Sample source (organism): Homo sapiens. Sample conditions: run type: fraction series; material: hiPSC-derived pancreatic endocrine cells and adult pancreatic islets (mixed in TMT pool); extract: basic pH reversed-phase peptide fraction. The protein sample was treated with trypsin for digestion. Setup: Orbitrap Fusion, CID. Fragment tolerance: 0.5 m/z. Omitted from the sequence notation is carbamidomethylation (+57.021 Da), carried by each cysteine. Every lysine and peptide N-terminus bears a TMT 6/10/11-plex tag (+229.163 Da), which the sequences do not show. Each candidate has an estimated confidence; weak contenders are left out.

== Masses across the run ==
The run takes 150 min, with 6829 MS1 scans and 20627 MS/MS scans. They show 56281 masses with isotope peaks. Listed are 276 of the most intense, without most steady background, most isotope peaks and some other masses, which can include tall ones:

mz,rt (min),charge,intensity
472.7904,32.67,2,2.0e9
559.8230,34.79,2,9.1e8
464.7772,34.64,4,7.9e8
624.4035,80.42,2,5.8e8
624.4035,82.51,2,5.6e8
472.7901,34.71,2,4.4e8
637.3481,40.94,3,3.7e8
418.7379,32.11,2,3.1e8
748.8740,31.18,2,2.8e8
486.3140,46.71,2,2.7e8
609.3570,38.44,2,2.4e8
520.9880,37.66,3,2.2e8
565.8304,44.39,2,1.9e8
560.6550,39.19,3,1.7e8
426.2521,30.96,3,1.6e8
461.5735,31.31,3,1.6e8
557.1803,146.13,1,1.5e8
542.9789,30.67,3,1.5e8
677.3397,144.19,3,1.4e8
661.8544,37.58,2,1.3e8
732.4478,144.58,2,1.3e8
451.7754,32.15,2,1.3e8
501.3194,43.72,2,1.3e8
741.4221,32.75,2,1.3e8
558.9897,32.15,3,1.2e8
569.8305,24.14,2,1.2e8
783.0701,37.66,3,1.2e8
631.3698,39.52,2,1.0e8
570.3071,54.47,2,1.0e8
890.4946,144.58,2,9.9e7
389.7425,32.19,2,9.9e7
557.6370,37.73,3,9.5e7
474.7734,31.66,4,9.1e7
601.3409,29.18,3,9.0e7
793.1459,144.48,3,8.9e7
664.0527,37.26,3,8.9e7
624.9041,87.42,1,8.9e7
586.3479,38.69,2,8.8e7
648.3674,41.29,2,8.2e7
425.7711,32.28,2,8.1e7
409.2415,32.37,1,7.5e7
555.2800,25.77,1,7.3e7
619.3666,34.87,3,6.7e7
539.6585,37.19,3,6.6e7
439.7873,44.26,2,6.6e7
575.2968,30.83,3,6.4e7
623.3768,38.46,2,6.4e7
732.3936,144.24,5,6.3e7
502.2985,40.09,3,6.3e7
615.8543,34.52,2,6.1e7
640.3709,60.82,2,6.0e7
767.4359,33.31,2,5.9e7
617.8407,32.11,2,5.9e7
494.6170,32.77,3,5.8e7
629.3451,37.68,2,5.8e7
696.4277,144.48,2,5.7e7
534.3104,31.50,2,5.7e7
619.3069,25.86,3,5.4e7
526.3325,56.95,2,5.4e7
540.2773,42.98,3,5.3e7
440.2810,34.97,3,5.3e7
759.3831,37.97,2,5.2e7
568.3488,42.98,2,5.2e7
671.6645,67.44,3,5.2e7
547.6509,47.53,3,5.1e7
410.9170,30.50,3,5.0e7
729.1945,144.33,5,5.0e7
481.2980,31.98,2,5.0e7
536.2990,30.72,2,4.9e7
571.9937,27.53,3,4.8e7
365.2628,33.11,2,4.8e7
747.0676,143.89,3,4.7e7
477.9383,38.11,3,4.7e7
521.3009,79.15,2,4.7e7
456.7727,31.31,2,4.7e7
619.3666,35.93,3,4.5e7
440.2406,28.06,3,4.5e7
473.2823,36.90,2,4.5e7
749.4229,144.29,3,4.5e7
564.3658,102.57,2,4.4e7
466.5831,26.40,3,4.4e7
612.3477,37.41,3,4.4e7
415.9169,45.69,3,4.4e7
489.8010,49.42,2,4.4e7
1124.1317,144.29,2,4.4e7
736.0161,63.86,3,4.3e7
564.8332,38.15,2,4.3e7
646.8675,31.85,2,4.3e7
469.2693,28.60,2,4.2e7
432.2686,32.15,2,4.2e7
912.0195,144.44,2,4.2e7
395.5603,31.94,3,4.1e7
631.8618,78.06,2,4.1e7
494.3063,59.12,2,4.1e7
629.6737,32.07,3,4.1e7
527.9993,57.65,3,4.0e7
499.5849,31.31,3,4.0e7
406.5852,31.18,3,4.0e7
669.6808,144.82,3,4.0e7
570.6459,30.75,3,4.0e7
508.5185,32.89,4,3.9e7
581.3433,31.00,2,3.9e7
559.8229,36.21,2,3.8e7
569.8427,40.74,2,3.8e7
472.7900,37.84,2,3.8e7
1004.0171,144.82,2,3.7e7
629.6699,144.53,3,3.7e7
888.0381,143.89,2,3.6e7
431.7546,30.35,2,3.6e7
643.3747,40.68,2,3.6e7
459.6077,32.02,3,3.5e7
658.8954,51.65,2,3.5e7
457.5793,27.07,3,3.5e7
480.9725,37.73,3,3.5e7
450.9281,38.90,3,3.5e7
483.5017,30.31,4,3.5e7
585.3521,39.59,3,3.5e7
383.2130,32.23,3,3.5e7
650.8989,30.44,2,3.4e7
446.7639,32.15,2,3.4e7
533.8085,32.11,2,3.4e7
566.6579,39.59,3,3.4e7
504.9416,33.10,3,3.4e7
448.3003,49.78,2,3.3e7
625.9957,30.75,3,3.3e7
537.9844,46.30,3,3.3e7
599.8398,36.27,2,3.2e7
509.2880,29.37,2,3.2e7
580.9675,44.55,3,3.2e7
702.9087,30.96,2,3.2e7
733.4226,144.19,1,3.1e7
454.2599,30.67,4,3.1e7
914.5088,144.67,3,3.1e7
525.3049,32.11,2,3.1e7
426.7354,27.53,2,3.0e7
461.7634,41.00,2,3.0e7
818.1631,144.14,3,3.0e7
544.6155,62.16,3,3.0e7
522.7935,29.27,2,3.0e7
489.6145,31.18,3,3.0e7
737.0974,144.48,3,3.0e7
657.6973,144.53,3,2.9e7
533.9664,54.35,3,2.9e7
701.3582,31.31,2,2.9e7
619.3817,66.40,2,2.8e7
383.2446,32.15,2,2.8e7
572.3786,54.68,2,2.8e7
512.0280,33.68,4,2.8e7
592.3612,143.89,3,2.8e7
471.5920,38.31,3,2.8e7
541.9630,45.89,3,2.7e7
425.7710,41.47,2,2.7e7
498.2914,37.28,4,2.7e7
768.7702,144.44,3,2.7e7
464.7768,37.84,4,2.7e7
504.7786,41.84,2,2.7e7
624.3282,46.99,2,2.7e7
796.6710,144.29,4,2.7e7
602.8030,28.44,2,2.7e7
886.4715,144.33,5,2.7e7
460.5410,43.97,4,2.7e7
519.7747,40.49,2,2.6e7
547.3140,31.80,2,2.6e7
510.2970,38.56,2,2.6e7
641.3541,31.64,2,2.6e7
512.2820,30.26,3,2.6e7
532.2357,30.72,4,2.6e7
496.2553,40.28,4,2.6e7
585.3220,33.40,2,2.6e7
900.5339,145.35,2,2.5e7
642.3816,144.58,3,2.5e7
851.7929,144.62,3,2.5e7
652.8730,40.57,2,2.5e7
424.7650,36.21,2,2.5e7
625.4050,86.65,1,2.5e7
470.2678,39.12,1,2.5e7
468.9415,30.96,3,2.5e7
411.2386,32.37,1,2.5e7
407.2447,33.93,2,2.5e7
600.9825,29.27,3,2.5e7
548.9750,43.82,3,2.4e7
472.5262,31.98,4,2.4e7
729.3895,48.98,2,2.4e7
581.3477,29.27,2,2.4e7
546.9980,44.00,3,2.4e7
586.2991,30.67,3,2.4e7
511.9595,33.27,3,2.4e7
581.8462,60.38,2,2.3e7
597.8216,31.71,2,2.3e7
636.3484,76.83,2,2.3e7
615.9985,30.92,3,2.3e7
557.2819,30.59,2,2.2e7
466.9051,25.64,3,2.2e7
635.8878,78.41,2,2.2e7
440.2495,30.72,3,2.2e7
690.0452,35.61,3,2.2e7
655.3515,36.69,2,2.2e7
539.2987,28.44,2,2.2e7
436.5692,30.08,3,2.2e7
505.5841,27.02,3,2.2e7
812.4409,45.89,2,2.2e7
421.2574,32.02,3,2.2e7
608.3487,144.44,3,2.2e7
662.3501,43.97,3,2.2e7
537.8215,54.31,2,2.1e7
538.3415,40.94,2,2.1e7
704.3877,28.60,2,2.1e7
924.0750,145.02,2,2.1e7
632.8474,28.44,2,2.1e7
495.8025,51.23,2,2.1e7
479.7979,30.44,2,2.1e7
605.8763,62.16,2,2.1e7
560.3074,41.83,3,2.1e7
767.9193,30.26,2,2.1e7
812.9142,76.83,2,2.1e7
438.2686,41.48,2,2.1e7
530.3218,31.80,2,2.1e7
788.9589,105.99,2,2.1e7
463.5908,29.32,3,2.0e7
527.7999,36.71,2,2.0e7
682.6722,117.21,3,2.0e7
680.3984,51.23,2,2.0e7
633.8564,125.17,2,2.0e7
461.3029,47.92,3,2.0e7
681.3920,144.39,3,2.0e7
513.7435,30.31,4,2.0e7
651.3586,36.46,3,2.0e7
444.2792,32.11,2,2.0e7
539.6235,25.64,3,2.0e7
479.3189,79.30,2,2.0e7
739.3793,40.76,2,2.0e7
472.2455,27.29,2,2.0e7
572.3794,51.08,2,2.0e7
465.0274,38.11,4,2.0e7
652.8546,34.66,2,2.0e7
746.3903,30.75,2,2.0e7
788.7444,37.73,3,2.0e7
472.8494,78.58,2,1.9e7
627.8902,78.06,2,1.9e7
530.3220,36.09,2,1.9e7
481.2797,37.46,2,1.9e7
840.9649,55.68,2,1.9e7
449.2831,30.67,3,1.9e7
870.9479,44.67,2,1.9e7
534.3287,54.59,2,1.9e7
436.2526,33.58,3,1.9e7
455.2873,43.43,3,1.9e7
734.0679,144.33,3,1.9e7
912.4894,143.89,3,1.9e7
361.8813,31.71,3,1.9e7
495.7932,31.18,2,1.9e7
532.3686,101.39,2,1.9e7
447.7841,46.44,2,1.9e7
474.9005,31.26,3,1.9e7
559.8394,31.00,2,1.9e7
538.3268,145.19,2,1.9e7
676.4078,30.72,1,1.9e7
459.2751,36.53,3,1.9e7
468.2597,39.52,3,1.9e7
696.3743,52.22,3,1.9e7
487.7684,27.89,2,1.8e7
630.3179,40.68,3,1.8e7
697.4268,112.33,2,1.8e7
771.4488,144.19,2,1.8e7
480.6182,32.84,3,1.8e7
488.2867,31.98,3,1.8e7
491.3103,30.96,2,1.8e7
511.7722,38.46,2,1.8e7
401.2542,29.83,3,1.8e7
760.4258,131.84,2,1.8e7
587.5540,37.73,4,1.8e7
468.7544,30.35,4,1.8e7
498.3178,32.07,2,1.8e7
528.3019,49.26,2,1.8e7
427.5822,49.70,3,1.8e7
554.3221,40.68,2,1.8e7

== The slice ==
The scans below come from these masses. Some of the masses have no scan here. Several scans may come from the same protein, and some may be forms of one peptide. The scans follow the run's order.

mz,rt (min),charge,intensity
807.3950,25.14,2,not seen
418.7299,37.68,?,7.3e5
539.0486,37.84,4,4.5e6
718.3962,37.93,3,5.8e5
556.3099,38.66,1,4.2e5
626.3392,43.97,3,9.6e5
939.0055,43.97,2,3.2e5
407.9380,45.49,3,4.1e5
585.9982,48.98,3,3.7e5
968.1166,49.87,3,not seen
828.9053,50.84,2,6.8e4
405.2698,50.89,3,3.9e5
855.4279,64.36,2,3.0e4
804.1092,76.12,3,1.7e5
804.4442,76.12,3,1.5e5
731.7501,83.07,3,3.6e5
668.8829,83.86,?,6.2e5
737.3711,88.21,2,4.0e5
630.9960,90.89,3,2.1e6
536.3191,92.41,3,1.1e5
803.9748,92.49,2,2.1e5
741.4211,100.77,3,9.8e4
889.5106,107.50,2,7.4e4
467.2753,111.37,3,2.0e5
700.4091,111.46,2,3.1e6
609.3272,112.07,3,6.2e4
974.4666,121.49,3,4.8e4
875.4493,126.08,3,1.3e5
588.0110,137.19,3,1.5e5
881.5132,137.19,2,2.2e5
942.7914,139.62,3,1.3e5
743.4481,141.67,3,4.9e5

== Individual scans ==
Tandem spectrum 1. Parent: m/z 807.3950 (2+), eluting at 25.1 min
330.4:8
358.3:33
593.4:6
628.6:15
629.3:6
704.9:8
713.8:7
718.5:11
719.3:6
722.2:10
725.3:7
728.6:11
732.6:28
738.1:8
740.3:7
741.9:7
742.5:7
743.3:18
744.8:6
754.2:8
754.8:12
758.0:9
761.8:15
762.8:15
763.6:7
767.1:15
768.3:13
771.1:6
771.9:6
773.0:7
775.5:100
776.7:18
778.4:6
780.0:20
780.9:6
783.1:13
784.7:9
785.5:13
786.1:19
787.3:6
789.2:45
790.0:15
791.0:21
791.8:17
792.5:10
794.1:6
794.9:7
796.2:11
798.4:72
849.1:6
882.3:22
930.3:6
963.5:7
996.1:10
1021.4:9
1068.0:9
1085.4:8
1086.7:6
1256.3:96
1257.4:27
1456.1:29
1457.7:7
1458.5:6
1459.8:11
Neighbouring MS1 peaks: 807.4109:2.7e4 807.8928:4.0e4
Explained peaks:
- y3 +CGK, 593.4
- y4 +E, 722.2
- y5 +C, 882.3
- y8 +PYN, 1256.3
- b1 +Q, 358.3
- b4 +PYN, 732.6
- b6 +CE, 1021.4
- a1, 330.4
- parent-H2O²⁺, 798.4
- y8+i, 1257.4
Rank 1: QPYNCECGK [almost certain, 99%]
Source protein: Zinc finger protein 62 homolog (ZFP62, Q8NB50)

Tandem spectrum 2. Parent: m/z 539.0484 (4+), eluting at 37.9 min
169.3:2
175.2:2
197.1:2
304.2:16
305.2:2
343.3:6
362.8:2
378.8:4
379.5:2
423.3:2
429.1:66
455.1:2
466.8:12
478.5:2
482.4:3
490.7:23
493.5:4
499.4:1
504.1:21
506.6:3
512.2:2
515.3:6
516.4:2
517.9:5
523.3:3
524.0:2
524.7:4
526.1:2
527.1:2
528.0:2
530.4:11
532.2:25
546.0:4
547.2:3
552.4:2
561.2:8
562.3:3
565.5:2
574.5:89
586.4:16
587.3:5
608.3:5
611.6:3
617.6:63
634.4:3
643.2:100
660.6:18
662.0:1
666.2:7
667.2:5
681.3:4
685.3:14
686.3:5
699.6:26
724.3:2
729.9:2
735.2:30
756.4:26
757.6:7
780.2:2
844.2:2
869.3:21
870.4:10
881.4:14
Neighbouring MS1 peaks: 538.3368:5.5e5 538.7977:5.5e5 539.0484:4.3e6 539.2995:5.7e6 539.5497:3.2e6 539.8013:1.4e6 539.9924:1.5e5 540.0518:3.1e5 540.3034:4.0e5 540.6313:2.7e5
Explained peaks:
- y1 +R, 175.2
- y2 +E, 304.2
- y4 +QE, 561.2
- y9²⁺, 643.2
- y9³⁺, 429.1
- y10²⁺ +I, 699.6
- y10³⁺, 466.8
- y11²⁺ +A, 735.2
- b3 +GVE, 515.3
- b4 +A, 586.4
- b5 +V, 685.3
- b6 +A, 756.4
- b7 +I, 869.3
- b8²⁺ +H, 504.1
- b9²⁺ +G, 532.2
- b14³⁺, 617.6
- b15³⁺ +E, 660.6
- y8²⁺ or b13³⁺, 574.5
- b3+i, 516.4
- y4+i, 562.3
- b4+i, 587.3
- b5+i, 686.3
- b7+i, 870.4
Rank 1: GVEAVAIHGGKDQEER [almost certain, 99%]
Source protein: Probable ATP-dependent RNA helicase DDX41 (DDX41, Q9UJV9)

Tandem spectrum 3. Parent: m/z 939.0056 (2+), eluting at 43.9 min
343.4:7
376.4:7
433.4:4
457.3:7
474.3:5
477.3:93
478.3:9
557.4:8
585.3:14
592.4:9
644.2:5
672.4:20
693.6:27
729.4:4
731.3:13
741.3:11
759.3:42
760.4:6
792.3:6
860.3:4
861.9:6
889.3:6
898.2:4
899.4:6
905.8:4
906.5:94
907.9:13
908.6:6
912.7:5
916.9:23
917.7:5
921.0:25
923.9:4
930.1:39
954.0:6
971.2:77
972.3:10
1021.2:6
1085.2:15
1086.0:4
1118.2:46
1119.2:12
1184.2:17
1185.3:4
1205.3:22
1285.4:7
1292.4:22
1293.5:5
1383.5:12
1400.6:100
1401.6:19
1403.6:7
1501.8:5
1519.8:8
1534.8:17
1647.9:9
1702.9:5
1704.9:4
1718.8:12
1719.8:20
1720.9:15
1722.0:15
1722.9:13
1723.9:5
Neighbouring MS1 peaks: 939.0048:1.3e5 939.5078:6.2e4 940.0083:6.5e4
Explained peaks:
- y1 +K, 376.4
- y2 +T, 477.3
- y3 +D, 592.4
- y4 +T, 693.6
- y5 +V, 792.3
- y6 +N, 906.5
- y7 +D, 1021.2
- y8 +P, 1118.2
- y9 +S, 1205.3
- y10 +S, 1292.4
- y12 +NQ, 1534.8
- b1 +L, 343.4
- b2 +N, 457.3
- b3 +Q, 585.3
- b4 +S, 672.4
- b5 +S, 759.3
- b7 +PD, 971.2
- b8 +N, 1085.2
- b10 +VT, 1285.4
- b11 +D, 1400.6
- b12 +T, 1501.8
- y6-NH3, 889.3
- y11-NH3, 1403.6
- b5-H2O, 741.3
- b11-NH3, 1383.5
- a3, 557.4
- a4, 644.2
- a5, 731.3
- parent-H2O²⁺, 930.1
- y2+i, 478.3
- b5+i, 760.4
- b7+i, 972.3
- b8+i, 1086.0
- y8+i, 1119.2
- y10+i, 1293.5
- b11+i, 1401.6
Rank 1: LNQSSPDNVTDTK [almost certain, 99%]
Source protein: Calmodulin-regulated spectrin-associated protein 2 (CAMSAP2, Q08AD1)

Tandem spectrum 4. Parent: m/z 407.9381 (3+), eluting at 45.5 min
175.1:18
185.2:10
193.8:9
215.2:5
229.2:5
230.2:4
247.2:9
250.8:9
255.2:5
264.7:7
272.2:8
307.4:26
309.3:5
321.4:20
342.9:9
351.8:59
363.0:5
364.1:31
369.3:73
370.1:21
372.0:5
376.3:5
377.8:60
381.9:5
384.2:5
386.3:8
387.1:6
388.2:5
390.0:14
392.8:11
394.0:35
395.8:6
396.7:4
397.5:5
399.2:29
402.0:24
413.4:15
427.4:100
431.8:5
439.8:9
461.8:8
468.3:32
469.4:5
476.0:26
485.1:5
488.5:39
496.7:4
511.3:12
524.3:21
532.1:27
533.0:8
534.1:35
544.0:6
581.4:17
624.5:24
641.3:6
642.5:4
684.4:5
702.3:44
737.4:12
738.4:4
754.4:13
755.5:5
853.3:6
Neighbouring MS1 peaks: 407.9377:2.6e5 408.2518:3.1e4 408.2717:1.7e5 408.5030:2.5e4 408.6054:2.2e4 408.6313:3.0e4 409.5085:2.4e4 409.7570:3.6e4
Explained peaks:
- y1 +R, 175.1
- y2 +P, 272.2
- y3 +P, 369.3
- y3²⁺, 185.2
- y4 +V, 468.3
- y5 +L, 581.4
- b1 +R, 386.3
- b1²⁺, 193.8
- b2²⁺ +A, 229.2
- b3²⁺ +A, 264.7
- b4²⁺ +L, 321.4
- b5 +L, 754.4
- b5²⁺, 377.8
- b6²⁺ +V, 427.4
- b7²⁺ +P, 476.0
- b8²⁺ +P, 524.3
- b3-NH3, 511.3
- parent-H2O³⁺, 402.0
- y3+i, 370.1
- y4+i, 469.4
- b5+i, 755.5
Rank 1: RAALLVPPR [almost certain, 99%]
Source protein: Plakophilin-2 (PKP2, Q99959)

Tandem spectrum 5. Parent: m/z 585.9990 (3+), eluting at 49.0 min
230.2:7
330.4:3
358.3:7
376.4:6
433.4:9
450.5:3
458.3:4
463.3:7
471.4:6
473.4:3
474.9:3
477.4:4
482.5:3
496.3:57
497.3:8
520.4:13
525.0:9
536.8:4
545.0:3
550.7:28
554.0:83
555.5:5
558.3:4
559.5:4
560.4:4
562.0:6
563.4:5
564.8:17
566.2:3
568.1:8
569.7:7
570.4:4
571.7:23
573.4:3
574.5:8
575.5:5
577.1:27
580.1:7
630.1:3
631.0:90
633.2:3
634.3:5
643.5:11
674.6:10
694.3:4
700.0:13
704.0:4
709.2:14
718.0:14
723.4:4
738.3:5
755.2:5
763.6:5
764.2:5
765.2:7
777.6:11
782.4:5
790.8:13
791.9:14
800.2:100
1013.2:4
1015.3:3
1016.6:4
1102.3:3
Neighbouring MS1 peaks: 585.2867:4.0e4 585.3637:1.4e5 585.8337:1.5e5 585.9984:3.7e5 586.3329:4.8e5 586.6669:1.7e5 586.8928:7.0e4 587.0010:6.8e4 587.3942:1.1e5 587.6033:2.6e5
Explained peaks:
- y4, 496.3
- y8²⁺, 562.0
- y9²⁺ +Y, 643.5
- y10²⁺ +I, 700.0
- b1 +Q, 358.3
- b2 +I, 471.4
- b5²⁺ +YKG, 525.0
- b6²⁺ +P, 573.4
- b7²⁺ +D, 631.0
- b8²⁺ +S, 674.6
- b9²⁺ +S, 718.0
- b10²⁺ +F, 791.9
- b9-H2O²⁺, 709.2
- b6-H2O²⁺ or b6-NH3²⁺, 564.8
- y4+i, 497.3
Rank 1: QIYKGPDSSFR [almost certain, 99%]
Source protein: Fibronectin type-III domain-containing protein 3A (FNDC3A, Q9Y2H6)

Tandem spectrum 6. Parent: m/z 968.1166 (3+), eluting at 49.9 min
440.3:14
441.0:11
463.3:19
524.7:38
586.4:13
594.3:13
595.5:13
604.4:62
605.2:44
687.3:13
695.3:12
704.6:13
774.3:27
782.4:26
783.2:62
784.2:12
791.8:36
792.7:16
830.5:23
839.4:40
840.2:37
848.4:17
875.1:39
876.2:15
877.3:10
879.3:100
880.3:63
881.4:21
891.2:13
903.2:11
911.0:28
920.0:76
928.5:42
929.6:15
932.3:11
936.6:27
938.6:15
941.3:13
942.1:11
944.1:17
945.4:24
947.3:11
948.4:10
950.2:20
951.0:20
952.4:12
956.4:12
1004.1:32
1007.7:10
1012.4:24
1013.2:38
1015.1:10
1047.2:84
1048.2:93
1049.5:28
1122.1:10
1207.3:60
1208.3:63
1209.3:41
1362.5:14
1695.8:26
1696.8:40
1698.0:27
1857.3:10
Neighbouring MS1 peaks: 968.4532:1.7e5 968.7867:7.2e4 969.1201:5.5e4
Explained peaks:
- y3 +MSK, 594.3
- y6 +PST, 879.3
- y6²⁺, 440.3
- y7 +A, 950.2
- y8 +P, 1047.2
- y9 +C, 1207.3
- y9²⁺, 604.4
- y15²⁺, 891.2
- b6, 687.3
- b7 +S, 774.3
- b8 +T, 875.1
- b10 +SC, 1122.1
- b15²⁺, 791.8
- b16²⁺ +I, 848.4
- b17²⁺ +C, 928.5
- b19²⁺ +PA, 1012.4
- y7-H2O, 932.3
- b9-H2O, 944.1
- b16-H2O²⁺, 839.4
- y4 or y11-H2O²⁺, 695.3
- b8+i, 876.2
- y6+i, 880.3
Rank 1: GGAGNTSTSCGDSNSICPAPSTMSK [almost certain, 99%]
Source protein: Ribose-5-phosphate isomerase (RPIA, P49247)

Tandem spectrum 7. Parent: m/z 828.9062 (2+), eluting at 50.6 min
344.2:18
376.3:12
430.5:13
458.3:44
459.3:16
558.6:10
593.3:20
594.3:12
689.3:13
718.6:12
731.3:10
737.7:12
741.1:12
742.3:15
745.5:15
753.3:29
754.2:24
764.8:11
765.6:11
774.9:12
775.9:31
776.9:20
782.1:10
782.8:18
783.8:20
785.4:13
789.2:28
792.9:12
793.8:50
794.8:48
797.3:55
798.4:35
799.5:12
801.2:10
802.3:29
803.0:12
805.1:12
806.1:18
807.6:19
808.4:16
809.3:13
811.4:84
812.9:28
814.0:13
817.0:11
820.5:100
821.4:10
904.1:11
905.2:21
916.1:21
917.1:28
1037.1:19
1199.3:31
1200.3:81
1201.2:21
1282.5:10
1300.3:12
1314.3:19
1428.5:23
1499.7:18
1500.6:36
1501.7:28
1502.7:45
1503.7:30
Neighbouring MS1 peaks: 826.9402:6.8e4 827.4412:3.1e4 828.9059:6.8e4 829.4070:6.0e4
Explained peaks:
- y1 +K, 376.3
- y3 +GC, 593.3
- y4 +C, 753.3
- y7 +PWY, 1199.3
- b1 +N, 344.2
- b2 +N, 458.3
- b4 +PW, 741.1
- b2+i, 459.3
Rank 1: NNPWYCGCK [almost certain, 99%]
Source protein: Leucine-rich repeat transmembrane protein FLRT3 (FLRT3, Q9NZU0)

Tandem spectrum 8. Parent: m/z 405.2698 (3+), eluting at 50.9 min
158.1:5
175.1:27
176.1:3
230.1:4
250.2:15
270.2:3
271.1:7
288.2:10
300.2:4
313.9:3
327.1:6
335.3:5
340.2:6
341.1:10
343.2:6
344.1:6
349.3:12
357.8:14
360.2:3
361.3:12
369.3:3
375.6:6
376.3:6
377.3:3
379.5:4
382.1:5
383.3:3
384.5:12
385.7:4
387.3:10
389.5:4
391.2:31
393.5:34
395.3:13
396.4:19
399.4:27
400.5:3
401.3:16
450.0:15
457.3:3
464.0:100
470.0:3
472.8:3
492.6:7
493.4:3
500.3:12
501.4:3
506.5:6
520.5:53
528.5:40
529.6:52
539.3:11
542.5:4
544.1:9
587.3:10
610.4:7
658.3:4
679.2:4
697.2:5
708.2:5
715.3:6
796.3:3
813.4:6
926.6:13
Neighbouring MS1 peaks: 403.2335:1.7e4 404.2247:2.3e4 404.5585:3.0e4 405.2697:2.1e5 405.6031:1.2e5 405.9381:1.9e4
Explained peaks:
- y1 +R, 175.1
- y2 +I, 288.2
- y3 +I, 401.3
- y4 +V, 500.3
- y5 +S, 587.3
- b1 +L, 343.2
- b2²⁺ +R, 250.2
- b5²⁺ +GAS, 357.8
- b7 +VI, 926.6
- b7²⁺, 464.0
- b8²⁺ +I, 520.5
- y1-NH3, 158.1
- y2-H2O, 270.2
- y2-NH3, 271.1
- b3-NH3, 539.3
- b4-NH3, 610.4
- a3, 528.5
- parent-H2O³⁺, 399.4
- y4+i, 501.4
Rank 1: LRGASVIIR [almost certain, 99%]
Source protein: Haloacid dehalogenase-like hydrolase domain-containing protein 2 (HDHD2, Q9H0R4)

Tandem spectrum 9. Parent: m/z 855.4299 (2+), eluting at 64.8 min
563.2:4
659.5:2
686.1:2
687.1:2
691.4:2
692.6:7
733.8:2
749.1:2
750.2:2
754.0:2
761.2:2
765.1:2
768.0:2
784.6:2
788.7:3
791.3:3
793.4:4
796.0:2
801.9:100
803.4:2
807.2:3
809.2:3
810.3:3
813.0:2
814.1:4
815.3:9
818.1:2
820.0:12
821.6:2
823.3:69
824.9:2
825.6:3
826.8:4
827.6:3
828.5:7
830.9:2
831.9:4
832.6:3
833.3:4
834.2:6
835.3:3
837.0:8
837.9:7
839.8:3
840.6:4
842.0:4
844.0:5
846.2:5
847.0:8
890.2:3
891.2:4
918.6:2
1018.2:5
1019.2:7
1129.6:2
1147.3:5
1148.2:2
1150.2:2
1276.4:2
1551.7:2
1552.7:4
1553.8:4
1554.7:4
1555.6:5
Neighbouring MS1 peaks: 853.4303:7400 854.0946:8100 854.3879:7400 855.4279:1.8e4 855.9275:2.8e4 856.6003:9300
Explained peaks:
- y8, 890.2
- y10 +GA, 1018.2
- y11 +E, 1147.3
- y12 +E, 1276.4
- b3 +GFE, 563.2
- b5 +EG, 749.1
- b6 +A, 820.0
- b7 +A, 891.2
- b8 +Q, 1019.2
- y11+i, 1148.2
Rank 1: GFEEGAAQMSLGQR [almost certain, 99%]
Source protein: Peptidyl-prolyl cis-trans isomerase FKBP1B (FKBP1B, P68106)

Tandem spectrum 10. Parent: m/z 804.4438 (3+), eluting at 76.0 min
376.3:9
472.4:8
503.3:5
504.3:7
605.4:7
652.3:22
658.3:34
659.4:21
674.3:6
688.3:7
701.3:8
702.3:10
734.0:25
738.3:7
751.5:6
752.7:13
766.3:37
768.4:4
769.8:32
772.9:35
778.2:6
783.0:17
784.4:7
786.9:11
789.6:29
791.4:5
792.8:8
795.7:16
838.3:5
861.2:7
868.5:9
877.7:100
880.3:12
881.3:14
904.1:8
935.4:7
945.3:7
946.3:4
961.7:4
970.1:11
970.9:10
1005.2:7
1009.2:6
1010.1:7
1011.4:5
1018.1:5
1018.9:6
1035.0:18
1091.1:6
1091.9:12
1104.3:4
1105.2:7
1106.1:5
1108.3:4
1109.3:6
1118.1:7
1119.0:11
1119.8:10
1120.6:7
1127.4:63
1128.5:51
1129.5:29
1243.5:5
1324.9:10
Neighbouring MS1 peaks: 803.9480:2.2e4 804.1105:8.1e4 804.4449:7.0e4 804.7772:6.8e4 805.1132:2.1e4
Explained peaks:
- y1 +K, 376.3
- y2 +Q, 504.3
- y3 +T, 605.4
- y6 +GSM, 880.3
- y14²⁺, 970.1
- y15²⁺ +E, 1035.0
- b2 +LE, 472.4
- b4 +AD, 658.3
- b8²⁺, 652.3
- b9²⁺ +V, 701.3
- b10²⁺ +E, 766.3
- b15²⁺, 1018.1
Rank 1: LEADGTEKVEGSMTQK at M+1 [almost certain, 98%]
Source protein: Exocyst complex component 2 (EXOC2, Q96KP1)

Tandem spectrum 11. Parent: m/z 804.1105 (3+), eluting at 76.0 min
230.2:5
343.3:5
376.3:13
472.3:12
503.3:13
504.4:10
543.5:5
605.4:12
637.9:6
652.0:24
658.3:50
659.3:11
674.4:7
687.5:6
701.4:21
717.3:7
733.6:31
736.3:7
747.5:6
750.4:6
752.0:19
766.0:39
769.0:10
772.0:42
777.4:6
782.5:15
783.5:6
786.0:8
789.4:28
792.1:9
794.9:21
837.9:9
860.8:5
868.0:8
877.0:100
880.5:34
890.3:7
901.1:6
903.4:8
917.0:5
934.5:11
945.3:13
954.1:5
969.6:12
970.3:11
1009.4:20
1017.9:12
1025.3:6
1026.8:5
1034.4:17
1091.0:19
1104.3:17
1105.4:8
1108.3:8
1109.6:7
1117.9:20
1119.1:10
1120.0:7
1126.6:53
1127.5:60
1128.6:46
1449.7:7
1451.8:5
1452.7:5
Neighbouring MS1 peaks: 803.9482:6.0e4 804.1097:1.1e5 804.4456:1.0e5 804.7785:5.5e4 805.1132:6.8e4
Explained peaks:
- y1 +K, 376.3
- y3 +TQ, 605.4
- y4 +M, 736.3
- y6 +GS, 880.5
- y7 +E, 1009.4
- y9²⁺ +KV, 733.6
- y12²⁺ +GTE, 877.0
- y13²⁺ +D, 934.5
- y15²⁺ +EA, 1034.4
- b1 +L, 343.3
- b2 +E, 472.3
- b3 +A, 543.5
- b4 +D, 658.3
- b8²⁺, 652.0
- b9²⁺ +V, 701.4
- b10²⁺ +E, 766.0
- b11²⁺ +G, 794.9
- b12²⁺ +S, 837.9
- b13²⁺ +M, 903.4
- b14²⁺ +T, 954.1
- b15²⁺ +Q, 1017.9
- y12-H2O²⁺, 868.0
- b7 or b14-H2O²⁺, 945.3
- b4+i, 659.3
Rank 1: LEADGTEKVEGSMTQK [almost certain, 99%]
Source protein: Exocyst complex component 2 (EXOC2, Q96KP1)

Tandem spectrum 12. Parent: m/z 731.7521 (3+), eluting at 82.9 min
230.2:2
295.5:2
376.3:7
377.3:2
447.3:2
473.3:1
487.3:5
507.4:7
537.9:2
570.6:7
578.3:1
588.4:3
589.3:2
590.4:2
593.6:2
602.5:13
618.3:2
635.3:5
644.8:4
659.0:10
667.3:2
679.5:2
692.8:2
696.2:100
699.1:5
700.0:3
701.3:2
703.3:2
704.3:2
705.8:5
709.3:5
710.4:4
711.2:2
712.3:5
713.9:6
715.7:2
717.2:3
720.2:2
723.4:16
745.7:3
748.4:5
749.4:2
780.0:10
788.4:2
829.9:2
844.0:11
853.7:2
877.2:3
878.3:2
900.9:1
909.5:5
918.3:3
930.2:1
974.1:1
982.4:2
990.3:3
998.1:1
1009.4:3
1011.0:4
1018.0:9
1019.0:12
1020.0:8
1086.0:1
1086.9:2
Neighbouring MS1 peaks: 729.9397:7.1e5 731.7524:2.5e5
Explained peaks:
- y1 +K, 376.3
- y2 +M, 507.4
- y3 +Q, 635.3
- b5²⁺, 537.9
- b6²⁺ +E, 602.5
- b7²⁺ +L, 659.0
- b8²⁺ +E, 723.4
- b9²⁺ +L, 780.0
- b10²⁺ +Q, 844.0
- y1+i, 377.3
Rank 1: QEKETELELQMK [almost certain, 99%]
Source protein: WD repeat-containing protein 75 (WDR75, Q8IWA0)

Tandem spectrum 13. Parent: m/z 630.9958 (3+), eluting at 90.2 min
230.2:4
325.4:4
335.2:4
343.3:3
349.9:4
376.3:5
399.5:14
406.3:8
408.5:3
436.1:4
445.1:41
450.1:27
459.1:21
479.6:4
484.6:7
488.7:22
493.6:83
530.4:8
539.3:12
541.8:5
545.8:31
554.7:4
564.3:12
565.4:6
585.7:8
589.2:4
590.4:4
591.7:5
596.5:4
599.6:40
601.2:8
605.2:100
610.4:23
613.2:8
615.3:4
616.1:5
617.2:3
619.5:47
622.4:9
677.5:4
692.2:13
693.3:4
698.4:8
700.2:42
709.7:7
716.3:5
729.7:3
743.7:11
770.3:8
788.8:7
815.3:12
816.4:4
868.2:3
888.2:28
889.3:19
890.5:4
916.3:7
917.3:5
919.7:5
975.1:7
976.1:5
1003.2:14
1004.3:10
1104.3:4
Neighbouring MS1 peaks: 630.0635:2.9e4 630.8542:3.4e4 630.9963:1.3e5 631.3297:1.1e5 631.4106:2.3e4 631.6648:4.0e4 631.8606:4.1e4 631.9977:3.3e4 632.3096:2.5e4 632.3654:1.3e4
Explained peaks:
- y2 +CR, 335.2
- y3 +A, 406.3
- y5 +AS, 564.3
- y6 +Q, 692.2
- y8 +PV, 888.2
- y8²⁺, 445.1
- y9²⁺ +S, 488.7
- b4, 716.3
- b5 +V, 815.3
- b11²⁺, 700.2
- b12²⁺ +S, 743.7
- b4-H2O, 698.4
- a3, 601.2
- b7-H2O²⁺ or y4, 493.6
- b13-H2O²⁺ or b13-NH3²⁺, 770.3
- y5+i, 565.4
- y6+i, 693.3
- b5+i, 816.4
- y8+i, 889.3
Rank 1: NWVSVTSPVQASACR [almost certain, 99%]
Source protein: Pancreatic secretory granule membrane major glycoprotein GP2 (GP2, P55259)

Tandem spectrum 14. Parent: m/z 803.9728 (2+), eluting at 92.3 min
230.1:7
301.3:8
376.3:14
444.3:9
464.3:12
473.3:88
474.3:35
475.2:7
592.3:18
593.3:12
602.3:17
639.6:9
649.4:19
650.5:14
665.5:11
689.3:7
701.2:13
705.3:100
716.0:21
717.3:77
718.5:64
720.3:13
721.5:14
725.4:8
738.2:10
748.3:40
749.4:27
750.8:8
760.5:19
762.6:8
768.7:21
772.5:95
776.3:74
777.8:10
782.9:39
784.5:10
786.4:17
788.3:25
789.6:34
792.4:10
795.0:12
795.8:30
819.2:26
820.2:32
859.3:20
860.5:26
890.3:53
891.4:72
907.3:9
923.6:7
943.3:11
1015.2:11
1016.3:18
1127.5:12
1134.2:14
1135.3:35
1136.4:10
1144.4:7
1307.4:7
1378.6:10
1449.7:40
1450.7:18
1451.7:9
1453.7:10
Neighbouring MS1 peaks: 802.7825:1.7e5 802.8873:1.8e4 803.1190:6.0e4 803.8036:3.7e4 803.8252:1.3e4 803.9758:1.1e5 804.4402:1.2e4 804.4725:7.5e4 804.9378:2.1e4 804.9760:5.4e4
Explained peaks:
- y1 +K, 376.3
- y2 +P, 473.3
- y4 +PF, 717.3
- y5 +A, 788.3
- y6 +A, 859.3
- b1 +A, 301.3
- b2 +Y, 464.3
- b3 +Q, 592.3
- b4 +G, 649.4
- b5 +V, 748.3
- b6 +A, 819.2
- b7 +A, 890.3
- b9 +PF, 1134.2
- y3-H2O, 602.3
- a5, 720.3
- parent-H2O²⁺, 795.0
- parent-NH3²⁺, 795.8
- y2+i, 474.3
Rank 1: AYQGVAAPFPK [almost certain, 99%]
Source protein: Neurosecretory protein VGF (VGF, O15240)

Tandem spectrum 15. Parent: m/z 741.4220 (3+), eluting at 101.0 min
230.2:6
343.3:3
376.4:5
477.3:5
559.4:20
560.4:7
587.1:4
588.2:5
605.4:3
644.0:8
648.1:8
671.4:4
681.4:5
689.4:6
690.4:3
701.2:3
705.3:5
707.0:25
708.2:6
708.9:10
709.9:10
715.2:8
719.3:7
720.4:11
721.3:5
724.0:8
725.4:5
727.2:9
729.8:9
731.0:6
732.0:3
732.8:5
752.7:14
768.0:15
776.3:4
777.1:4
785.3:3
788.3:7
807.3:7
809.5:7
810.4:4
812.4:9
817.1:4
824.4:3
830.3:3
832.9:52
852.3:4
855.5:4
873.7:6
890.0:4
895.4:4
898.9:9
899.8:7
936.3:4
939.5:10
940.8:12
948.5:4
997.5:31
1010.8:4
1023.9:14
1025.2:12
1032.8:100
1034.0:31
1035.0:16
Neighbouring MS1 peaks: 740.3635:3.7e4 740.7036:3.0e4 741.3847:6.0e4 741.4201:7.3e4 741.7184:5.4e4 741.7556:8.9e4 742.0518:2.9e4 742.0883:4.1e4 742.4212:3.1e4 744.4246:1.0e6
Explained peaks:
- y1 +K, 376.4
- y2 +T, 477.3
- y3 +Q, 605.4
- y5 +AM, 807.3
- y9²⁺, 752.7
- y10²⁺ +C, 832.9
- y11²⁺ +D, 890.0
- y12²⁺ +T, 940.8
- b1 +I, 343.3
- b3 +TD, 559.4
- b4 +C, 719.3
- b7²⁺ +PKL, 644.0
- b10²⁺ +EAM, 809.5
- b11²⁺ +Q, 873.7
- b3+i, 560.4
Rank 1: ITDCPKLEAMQTK [almost certain, 99%]
Source protein: Probable ATP-dependent RNA helicase DDX41 (DDX41, Q9UJV9)

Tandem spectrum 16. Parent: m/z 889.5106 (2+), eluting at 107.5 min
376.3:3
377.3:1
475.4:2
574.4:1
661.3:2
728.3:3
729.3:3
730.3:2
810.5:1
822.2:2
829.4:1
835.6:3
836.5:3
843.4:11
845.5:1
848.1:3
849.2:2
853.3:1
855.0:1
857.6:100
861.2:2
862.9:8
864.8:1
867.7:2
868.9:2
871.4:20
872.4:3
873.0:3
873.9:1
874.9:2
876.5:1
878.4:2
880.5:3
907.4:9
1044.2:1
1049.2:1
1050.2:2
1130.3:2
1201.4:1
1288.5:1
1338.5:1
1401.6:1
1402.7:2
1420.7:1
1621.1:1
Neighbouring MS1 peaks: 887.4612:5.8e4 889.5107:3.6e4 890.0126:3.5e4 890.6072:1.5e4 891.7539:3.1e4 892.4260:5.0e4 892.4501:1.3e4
Explained peaks:
- y1 +K, 376.3
- y4 +SVV, 661.3
- y6 +PI, 871.4
- b7, 907.4
- b12, 1402.7
- parent-H2O²⁺, 880.5
- y6+i, 872.4
Rank 1: M(ox)LSASGDPISVVK [almost certain, 99%]
Source protein: Microsomal triglyceride transfer protein large subunit (MTTP, P55157)

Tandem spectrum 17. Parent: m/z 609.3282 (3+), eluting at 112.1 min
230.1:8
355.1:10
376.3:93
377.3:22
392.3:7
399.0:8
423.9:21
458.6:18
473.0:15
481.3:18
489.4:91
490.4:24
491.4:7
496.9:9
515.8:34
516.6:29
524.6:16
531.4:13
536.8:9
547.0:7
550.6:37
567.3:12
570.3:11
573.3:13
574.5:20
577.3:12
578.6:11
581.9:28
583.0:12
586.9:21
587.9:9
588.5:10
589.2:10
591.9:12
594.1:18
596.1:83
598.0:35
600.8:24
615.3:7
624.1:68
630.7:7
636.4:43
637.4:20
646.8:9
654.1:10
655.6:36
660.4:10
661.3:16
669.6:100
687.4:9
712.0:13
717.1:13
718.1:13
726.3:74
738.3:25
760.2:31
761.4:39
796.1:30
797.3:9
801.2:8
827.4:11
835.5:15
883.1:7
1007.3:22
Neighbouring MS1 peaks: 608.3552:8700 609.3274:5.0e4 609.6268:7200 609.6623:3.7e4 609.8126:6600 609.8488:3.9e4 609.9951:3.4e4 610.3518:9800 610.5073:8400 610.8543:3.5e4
Explained peaks:
- y1 +K, 376.3
- y2 +L, 489.4
- y3 +F, 636.4
- y4²⁺ +C, 399.0
- y8²⁺, 630.7
- y9²⁺ +L, 687.4
- b3 +HSL, 567.3
- b6²⁺ +SFN, 458.6
- b7²⁺ +D, 515.8
- b8²⁺ +C, 596.1
- b9²⁺ +F, 669.6
- b10²⁺ +L, 726.3
- b5-H2O²⁺, 392.3
- y7²⁺ or b8-H2O²⁺, 586.9
- y1+i, 377.3
- y2+i, 490.4
- y3+i, 637.4
Rank 1: HSLSFNDCFLK [almost certain, 99%]
Source protein: Hepatocyte nuclear factor 3-beta (FOXA2, Q9Y261)

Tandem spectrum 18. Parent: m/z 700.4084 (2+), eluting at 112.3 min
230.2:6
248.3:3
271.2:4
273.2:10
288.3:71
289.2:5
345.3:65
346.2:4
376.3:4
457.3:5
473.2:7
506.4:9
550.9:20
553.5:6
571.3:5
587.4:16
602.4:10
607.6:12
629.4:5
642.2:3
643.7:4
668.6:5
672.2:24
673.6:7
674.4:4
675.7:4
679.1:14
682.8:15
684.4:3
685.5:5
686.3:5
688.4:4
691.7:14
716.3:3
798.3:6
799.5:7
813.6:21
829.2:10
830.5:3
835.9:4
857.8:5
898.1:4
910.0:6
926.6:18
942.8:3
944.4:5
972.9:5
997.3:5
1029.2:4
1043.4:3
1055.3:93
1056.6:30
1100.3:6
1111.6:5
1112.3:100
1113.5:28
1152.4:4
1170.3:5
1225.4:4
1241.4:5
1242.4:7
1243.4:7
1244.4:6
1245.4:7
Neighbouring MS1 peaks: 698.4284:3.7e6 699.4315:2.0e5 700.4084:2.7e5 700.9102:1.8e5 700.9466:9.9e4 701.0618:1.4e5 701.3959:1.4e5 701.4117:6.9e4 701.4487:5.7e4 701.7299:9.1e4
Explained peaks:
- y2 +LR, 288.3
- y7, 813.6
- b1 +N(deam), 345.3
- b7, 926.6
- y2-NH3, 271.2
- y4-NH3, 457.3
- b4 or y5, 587.4
- parent-H2O²⁺, 691.7
Rank 1: N(deam)GGQILIADLR [highly likely, 95%]
Source protein: Protein SEC13 homolog (SEC13, P55735)

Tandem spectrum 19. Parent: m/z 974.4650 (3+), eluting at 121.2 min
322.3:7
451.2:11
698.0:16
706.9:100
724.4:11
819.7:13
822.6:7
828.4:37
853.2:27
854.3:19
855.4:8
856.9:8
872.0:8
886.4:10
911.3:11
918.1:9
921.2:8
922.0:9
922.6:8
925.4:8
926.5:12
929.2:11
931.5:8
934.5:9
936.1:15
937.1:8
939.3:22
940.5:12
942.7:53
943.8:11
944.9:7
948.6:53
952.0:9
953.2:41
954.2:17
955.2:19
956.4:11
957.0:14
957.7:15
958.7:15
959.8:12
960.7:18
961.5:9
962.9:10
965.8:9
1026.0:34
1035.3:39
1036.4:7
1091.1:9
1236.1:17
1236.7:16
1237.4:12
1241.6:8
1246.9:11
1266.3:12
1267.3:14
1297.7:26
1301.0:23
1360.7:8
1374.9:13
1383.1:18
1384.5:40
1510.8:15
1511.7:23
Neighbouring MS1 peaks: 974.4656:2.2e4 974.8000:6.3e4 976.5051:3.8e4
Explained peaks:
- y2 +FR, 322.3
- y3 +E, 451.2
- y12²⁺, 828.4
- y17²⁺, 1035.3
- y20²⁺ +FFE, 1246.9
- b4, 724.4
- b12, 1510.8
- b19²⁺, 1236.1
- b20²⁺ +E, 1301.0
- y17-H2O²⁺, 1026.0
- b16-H2O²⁺, 926.5
Rank 1: VTFFEPGSGDEN(deam)GTSNKEDEFR [about even, 55%]; alternatively VTFFEPGSGDENGTSN(deam)KEDEFR [less likely, 10%]
Positional isomers that this scan does not fully resolve.
Source protein: Double-stranded RNA-binding protein Staufen homolog 1 (STAU1, O95793), if the peptide is right

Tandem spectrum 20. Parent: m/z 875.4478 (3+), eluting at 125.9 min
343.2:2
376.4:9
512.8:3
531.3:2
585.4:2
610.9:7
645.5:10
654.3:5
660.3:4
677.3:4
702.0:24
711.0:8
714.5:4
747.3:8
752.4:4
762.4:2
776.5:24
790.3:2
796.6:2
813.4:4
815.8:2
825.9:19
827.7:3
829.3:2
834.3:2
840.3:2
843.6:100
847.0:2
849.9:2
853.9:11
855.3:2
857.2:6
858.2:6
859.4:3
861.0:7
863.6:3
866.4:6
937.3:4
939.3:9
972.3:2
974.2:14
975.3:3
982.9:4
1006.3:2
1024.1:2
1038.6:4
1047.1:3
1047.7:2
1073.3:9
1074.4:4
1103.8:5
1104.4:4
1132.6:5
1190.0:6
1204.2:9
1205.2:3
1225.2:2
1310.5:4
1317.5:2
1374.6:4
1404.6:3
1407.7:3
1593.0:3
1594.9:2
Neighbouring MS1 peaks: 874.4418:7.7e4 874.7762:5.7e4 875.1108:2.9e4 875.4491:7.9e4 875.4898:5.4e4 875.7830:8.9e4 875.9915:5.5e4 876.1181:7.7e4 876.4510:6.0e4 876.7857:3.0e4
Explained peaks:
- y6, 660.3
- y7 +S, 747.3
- y9 +VQ, 974.2
- y10 +V, 1073.3
- y11 +M, 1204.2
- y12 +I, 1317.5
- y13 +S, 1404.6
- b5²⁺, 376.4
- b8 +ANS, 1024.1
- b11²⁺ +PVS, 654.3
- b12²⁺ +I, 711.0
- b13²⁺ +M, 776.5
- b14²⁺ +V, 825.9
- b16²⁺ +VQ, 939.3
- b17²⁺ +S, 982.9
- b21²⁺, 1190.0
- y8-H2O, 857.2
- b8-H2O, 1006.3
- b11-H2O²⁺ or b11-NH3²⁺, 645.5
- y9+i, 975.3
- y10+i, 1074.4
- y11+i, 1205.2
Rank 1: N(deam)GNHVANSPVSIMVVQSEIGDAR [more likely than not, 75%]; alternatively NGN(deam)HVANSPVSIMVVQSEIGDAR [less likely, 10%]; alternatively NGNHVAN(deam)SPVSIMVVQSEIGDAR [less likely, 10%]
Positional isomers that this scan does not fully resolve.
Source protein: Filamin-B (FLNB, O75369)

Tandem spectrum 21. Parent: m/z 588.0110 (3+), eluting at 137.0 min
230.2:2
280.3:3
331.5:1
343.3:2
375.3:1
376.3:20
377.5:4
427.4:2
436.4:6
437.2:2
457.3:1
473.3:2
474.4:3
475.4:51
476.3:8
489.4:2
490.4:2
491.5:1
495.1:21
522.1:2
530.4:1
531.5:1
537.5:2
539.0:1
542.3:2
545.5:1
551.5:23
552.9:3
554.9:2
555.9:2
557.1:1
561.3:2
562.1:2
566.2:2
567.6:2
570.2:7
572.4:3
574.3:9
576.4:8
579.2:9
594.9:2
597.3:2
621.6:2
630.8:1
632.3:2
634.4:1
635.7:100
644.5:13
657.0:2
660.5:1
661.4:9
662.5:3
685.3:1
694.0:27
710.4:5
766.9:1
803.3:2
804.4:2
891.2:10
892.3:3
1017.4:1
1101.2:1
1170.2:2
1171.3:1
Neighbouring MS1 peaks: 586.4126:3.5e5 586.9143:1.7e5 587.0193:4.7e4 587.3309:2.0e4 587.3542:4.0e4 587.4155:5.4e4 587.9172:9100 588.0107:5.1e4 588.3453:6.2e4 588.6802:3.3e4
Compared with scan 16, the neutral mass is about 16.00 Da lighter. The peaks in common include that scan's y1 and y4. Moved by the same mass: scan 16's b7 to 891.2.
Explained peaks:
- y1 +K, 376.3
- y2 +V, 475.4
- y3 +V, 574.3
- y4 +S, 661.4
- y6²⁺ +PI, 436.4
- b2 +ML, 474.4
- b7, 891.2
- b8²⁺ +P, 495.1
- b9²⁺ +I, 551.5
- b12²⁺ +SVV, 694.0
- b11-H2O²⁺, 635.7
- b11²⁺ or y4-NH3, 644.5
- y1+i, 377.5
- y2+i, 476.3
- y4+i, 662.5
- b7+i, 892.3
Rank 1: MLSASGDPISVVK [almost certain, 99%]
Source protein: Microsomal triglyceride transfer protein large subunit (MTTP, P55157)

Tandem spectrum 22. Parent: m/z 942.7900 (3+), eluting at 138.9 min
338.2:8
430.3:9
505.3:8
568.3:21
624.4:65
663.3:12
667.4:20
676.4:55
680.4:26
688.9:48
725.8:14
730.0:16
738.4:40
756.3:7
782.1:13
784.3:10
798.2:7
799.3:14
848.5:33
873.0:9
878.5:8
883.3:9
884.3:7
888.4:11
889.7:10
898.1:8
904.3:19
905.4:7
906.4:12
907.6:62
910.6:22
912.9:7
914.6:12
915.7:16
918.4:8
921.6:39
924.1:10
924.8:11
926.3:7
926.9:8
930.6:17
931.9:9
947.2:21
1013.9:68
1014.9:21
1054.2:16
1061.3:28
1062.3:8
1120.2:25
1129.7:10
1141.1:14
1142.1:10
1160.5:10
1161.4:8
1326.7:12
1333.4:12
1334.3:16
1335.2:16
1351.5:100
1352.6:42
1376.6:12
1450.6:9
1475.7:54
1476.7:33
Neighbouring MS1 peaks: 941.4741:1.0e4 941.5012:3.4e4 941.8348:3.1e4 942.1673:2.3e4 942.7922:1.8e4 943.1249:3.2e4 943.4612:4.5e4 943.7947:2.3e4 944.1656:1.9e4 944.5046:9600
Explained peaks:
- y2 +YR, 338.2
- y4 +TE, 568.3
- y6 +DV, 782.1
- y7 +T, 883.3
- y12, 1351.5
- y12²⁺, 676.4
- y13 +V, 1450.6
- y13²⁺, 725.8
- b6, 848.5
- b7 +V, 947.2
- b8 +N, 1061.3
- b9²⁺ +W, 624.4
- b10 +E, 1376.6
- b10²⁺, 688.9
- b11 +V, 1475.7
- b11²⁺, 738.4
- b22²⁺, 1326.7
- y20-H2O²⁺, 1160.5
- b17-H2O²⁺, 1013.9
- y5 or y12-H2O²⁺, 667.4
- y18²⁺ or y9, 1054.2
- b8+i, 1062.3
- y12+i, 1352.6
- b11+i, 1476.7
Rank 1: SATCAQVNWEVPLSNGTDVTEYR [almost certain, 99%]
Source protein: Fibronectin type-III domain-containing protein 3A (FNDC3A, Q9Y2H6)

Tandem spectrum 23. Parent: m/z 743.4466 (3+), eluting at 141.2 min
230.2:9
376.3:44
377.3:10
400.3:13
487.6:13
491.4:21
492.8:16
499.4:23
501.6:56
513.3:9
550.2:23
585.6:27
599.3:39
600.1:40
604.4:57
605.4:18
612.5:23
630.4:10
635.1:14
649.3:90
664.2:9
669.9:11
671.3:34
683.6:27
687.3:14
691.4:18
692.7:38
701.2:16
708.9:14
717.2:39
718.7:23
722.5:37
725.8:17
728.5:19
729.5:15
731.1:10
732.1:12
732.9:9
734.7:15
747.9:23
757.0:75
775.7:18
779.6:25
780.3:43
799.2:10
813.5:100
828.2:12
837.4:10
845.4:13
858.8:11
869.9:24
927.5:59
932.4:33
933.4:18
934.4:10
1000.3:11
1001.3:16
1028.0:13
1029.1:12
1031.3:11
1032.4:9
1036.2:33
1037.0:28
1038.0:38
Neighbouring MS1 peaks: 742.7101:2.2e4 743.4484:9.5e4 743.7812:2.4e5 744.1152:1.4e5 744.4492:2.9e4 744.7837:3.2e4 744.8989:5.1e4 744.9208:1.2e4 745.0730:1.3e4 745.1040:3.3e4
Explained peaks:
- y1 +K, 376.3
- y2 +D, 491.4
- y3 +I, 604.4
- y4 +I, 717.2
- y5 +Q, 845.4
- y6 +S, 932.4
- b5, 1001.3
- b5²⁺, 501.6
- b7²⁺ +PV, 599.3
- b8²⁺ +V, 649.3
- b9²⁺ +S, 692.7
- b12²⁺ +QII, 869.9
- b13²⁺ +D, 927.5
- b9-H2O²⁺, 683.6
- y1+i, 377.3
- y3+i, 605.4
- y6+i, 933.4
Rank 1: MKGPEPVVSQIIDK [almost certain, 99%]
Source protein: Glypican-3 (GPC3, P51654)

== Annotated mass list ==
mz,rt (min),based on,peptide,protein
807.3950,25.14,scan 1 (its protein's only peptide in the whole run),QPYNCECGK,ZFP62 (rests on one peptide)
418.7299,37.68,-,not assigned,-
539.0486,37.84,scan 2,GVEAVAIHGGKDQEER,DDX41
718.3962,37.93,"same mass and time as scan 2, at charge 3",GVEAVAIHGGKDQEER,DDX41
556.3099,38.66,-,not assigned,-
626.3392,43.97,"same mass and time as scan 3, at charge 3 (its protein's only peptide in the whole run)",LNQSSPDNVTDTK,CAMSAP2 (rests on one peptide)
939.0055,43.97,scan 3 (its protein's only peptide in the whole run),LNQSSPDNVTDTK,CAMSAP2 (rests on one peptide)
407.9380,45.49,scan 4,RAALLVPPR,PKP2
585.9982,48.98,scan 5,QIYKGPDSSFR,FNDC3A
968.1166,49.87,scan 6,GGAGNTSTSCGDSNSICPAPSTMSK,RPIA
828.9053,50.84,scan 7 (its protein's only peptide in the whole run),NNPWYCGCK,FLRT3 (rests on one peptide)
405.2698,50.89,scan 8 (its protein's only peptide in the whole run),LRGASVIIR,HDHD2 (rests on one peptide)
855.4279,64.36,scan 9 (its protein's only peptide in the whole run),GFEEGAAQMSLGQR,FKBP1B (rests on one peptide)
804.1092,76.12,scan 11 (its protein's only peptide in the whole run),LEADGTEKVEGSMTQK,EXOC2 (rests on one peptide)
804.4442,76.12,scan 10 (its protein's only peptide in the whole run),LEADGTEKVEGSMTQK at M+1,EXOC2 (rests on one peptide)
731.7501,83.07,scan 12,QEKETELELQMK,WDR75
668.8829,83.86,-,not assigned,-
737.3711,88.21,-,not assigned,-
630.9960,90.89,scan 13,NWVSVTSPVQASACR,GP2
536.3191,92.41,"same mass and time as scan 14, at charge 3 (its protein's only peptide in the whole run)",AYQGVAAPFPK,VGF (rests on one peptide)
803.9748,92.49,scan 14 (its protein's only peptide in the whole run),AYQGVAAPFPK,VGF (rests on one peptide)
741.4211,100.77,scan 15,ITDCPKLEAMQTK,DDX41
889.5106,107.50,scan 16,M(ox)LSASGDPISVVK,MTTP
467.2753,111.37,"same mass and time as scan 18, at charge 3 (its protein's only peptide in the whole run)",N(deam)GGQILIADLR,SEC13 (rests on one peptide)
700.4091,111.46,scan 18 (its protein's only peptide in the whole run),N(deam)GGQILIADLR,SEC13 (rests on one peptide)
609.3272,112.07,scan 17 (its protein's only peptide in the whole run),HSLSFNDCFLK,FOXA2 (rests on one peptide)
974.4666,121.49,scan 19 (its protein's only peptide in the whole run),VTFFEPGSGDEN(deam)GTSNKEDEFR (uncertain),"STAU1, if the peptide is right (rests on one peptide)"
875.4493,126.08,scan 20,N(deam)GNHVANSPVSIMVVQSEIGDAR (site uncertain),FLNB
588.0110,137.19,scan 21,MLSASGDPISVVK,MTTP
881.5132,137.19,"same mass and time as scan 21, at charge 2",MLSASGDPISVVK,MTTP
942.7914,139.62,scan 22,SATCAQVNWEVPLSNGTDVTEYR,FNDC3A
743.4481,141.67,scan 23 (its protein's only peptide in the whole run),MKGPEPVVSQIIDK,GPC3 (rests on one peptide)

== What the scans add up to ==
- Scans 2 and 15: 2 peptides of Probable ATP-dependent RNA helicase DDX41 (DDX41, Q9UJV9). These scans cover residues 456-471 and 592-604 of its 622 residues.
- Scans 5 and 22: 2 peptides of Fibronectin type-III domain-containing protein 3A (FNDC3A, Q9Y2H6). These scans cover residues 771-793 and 1094-1104 of its 1198 residues.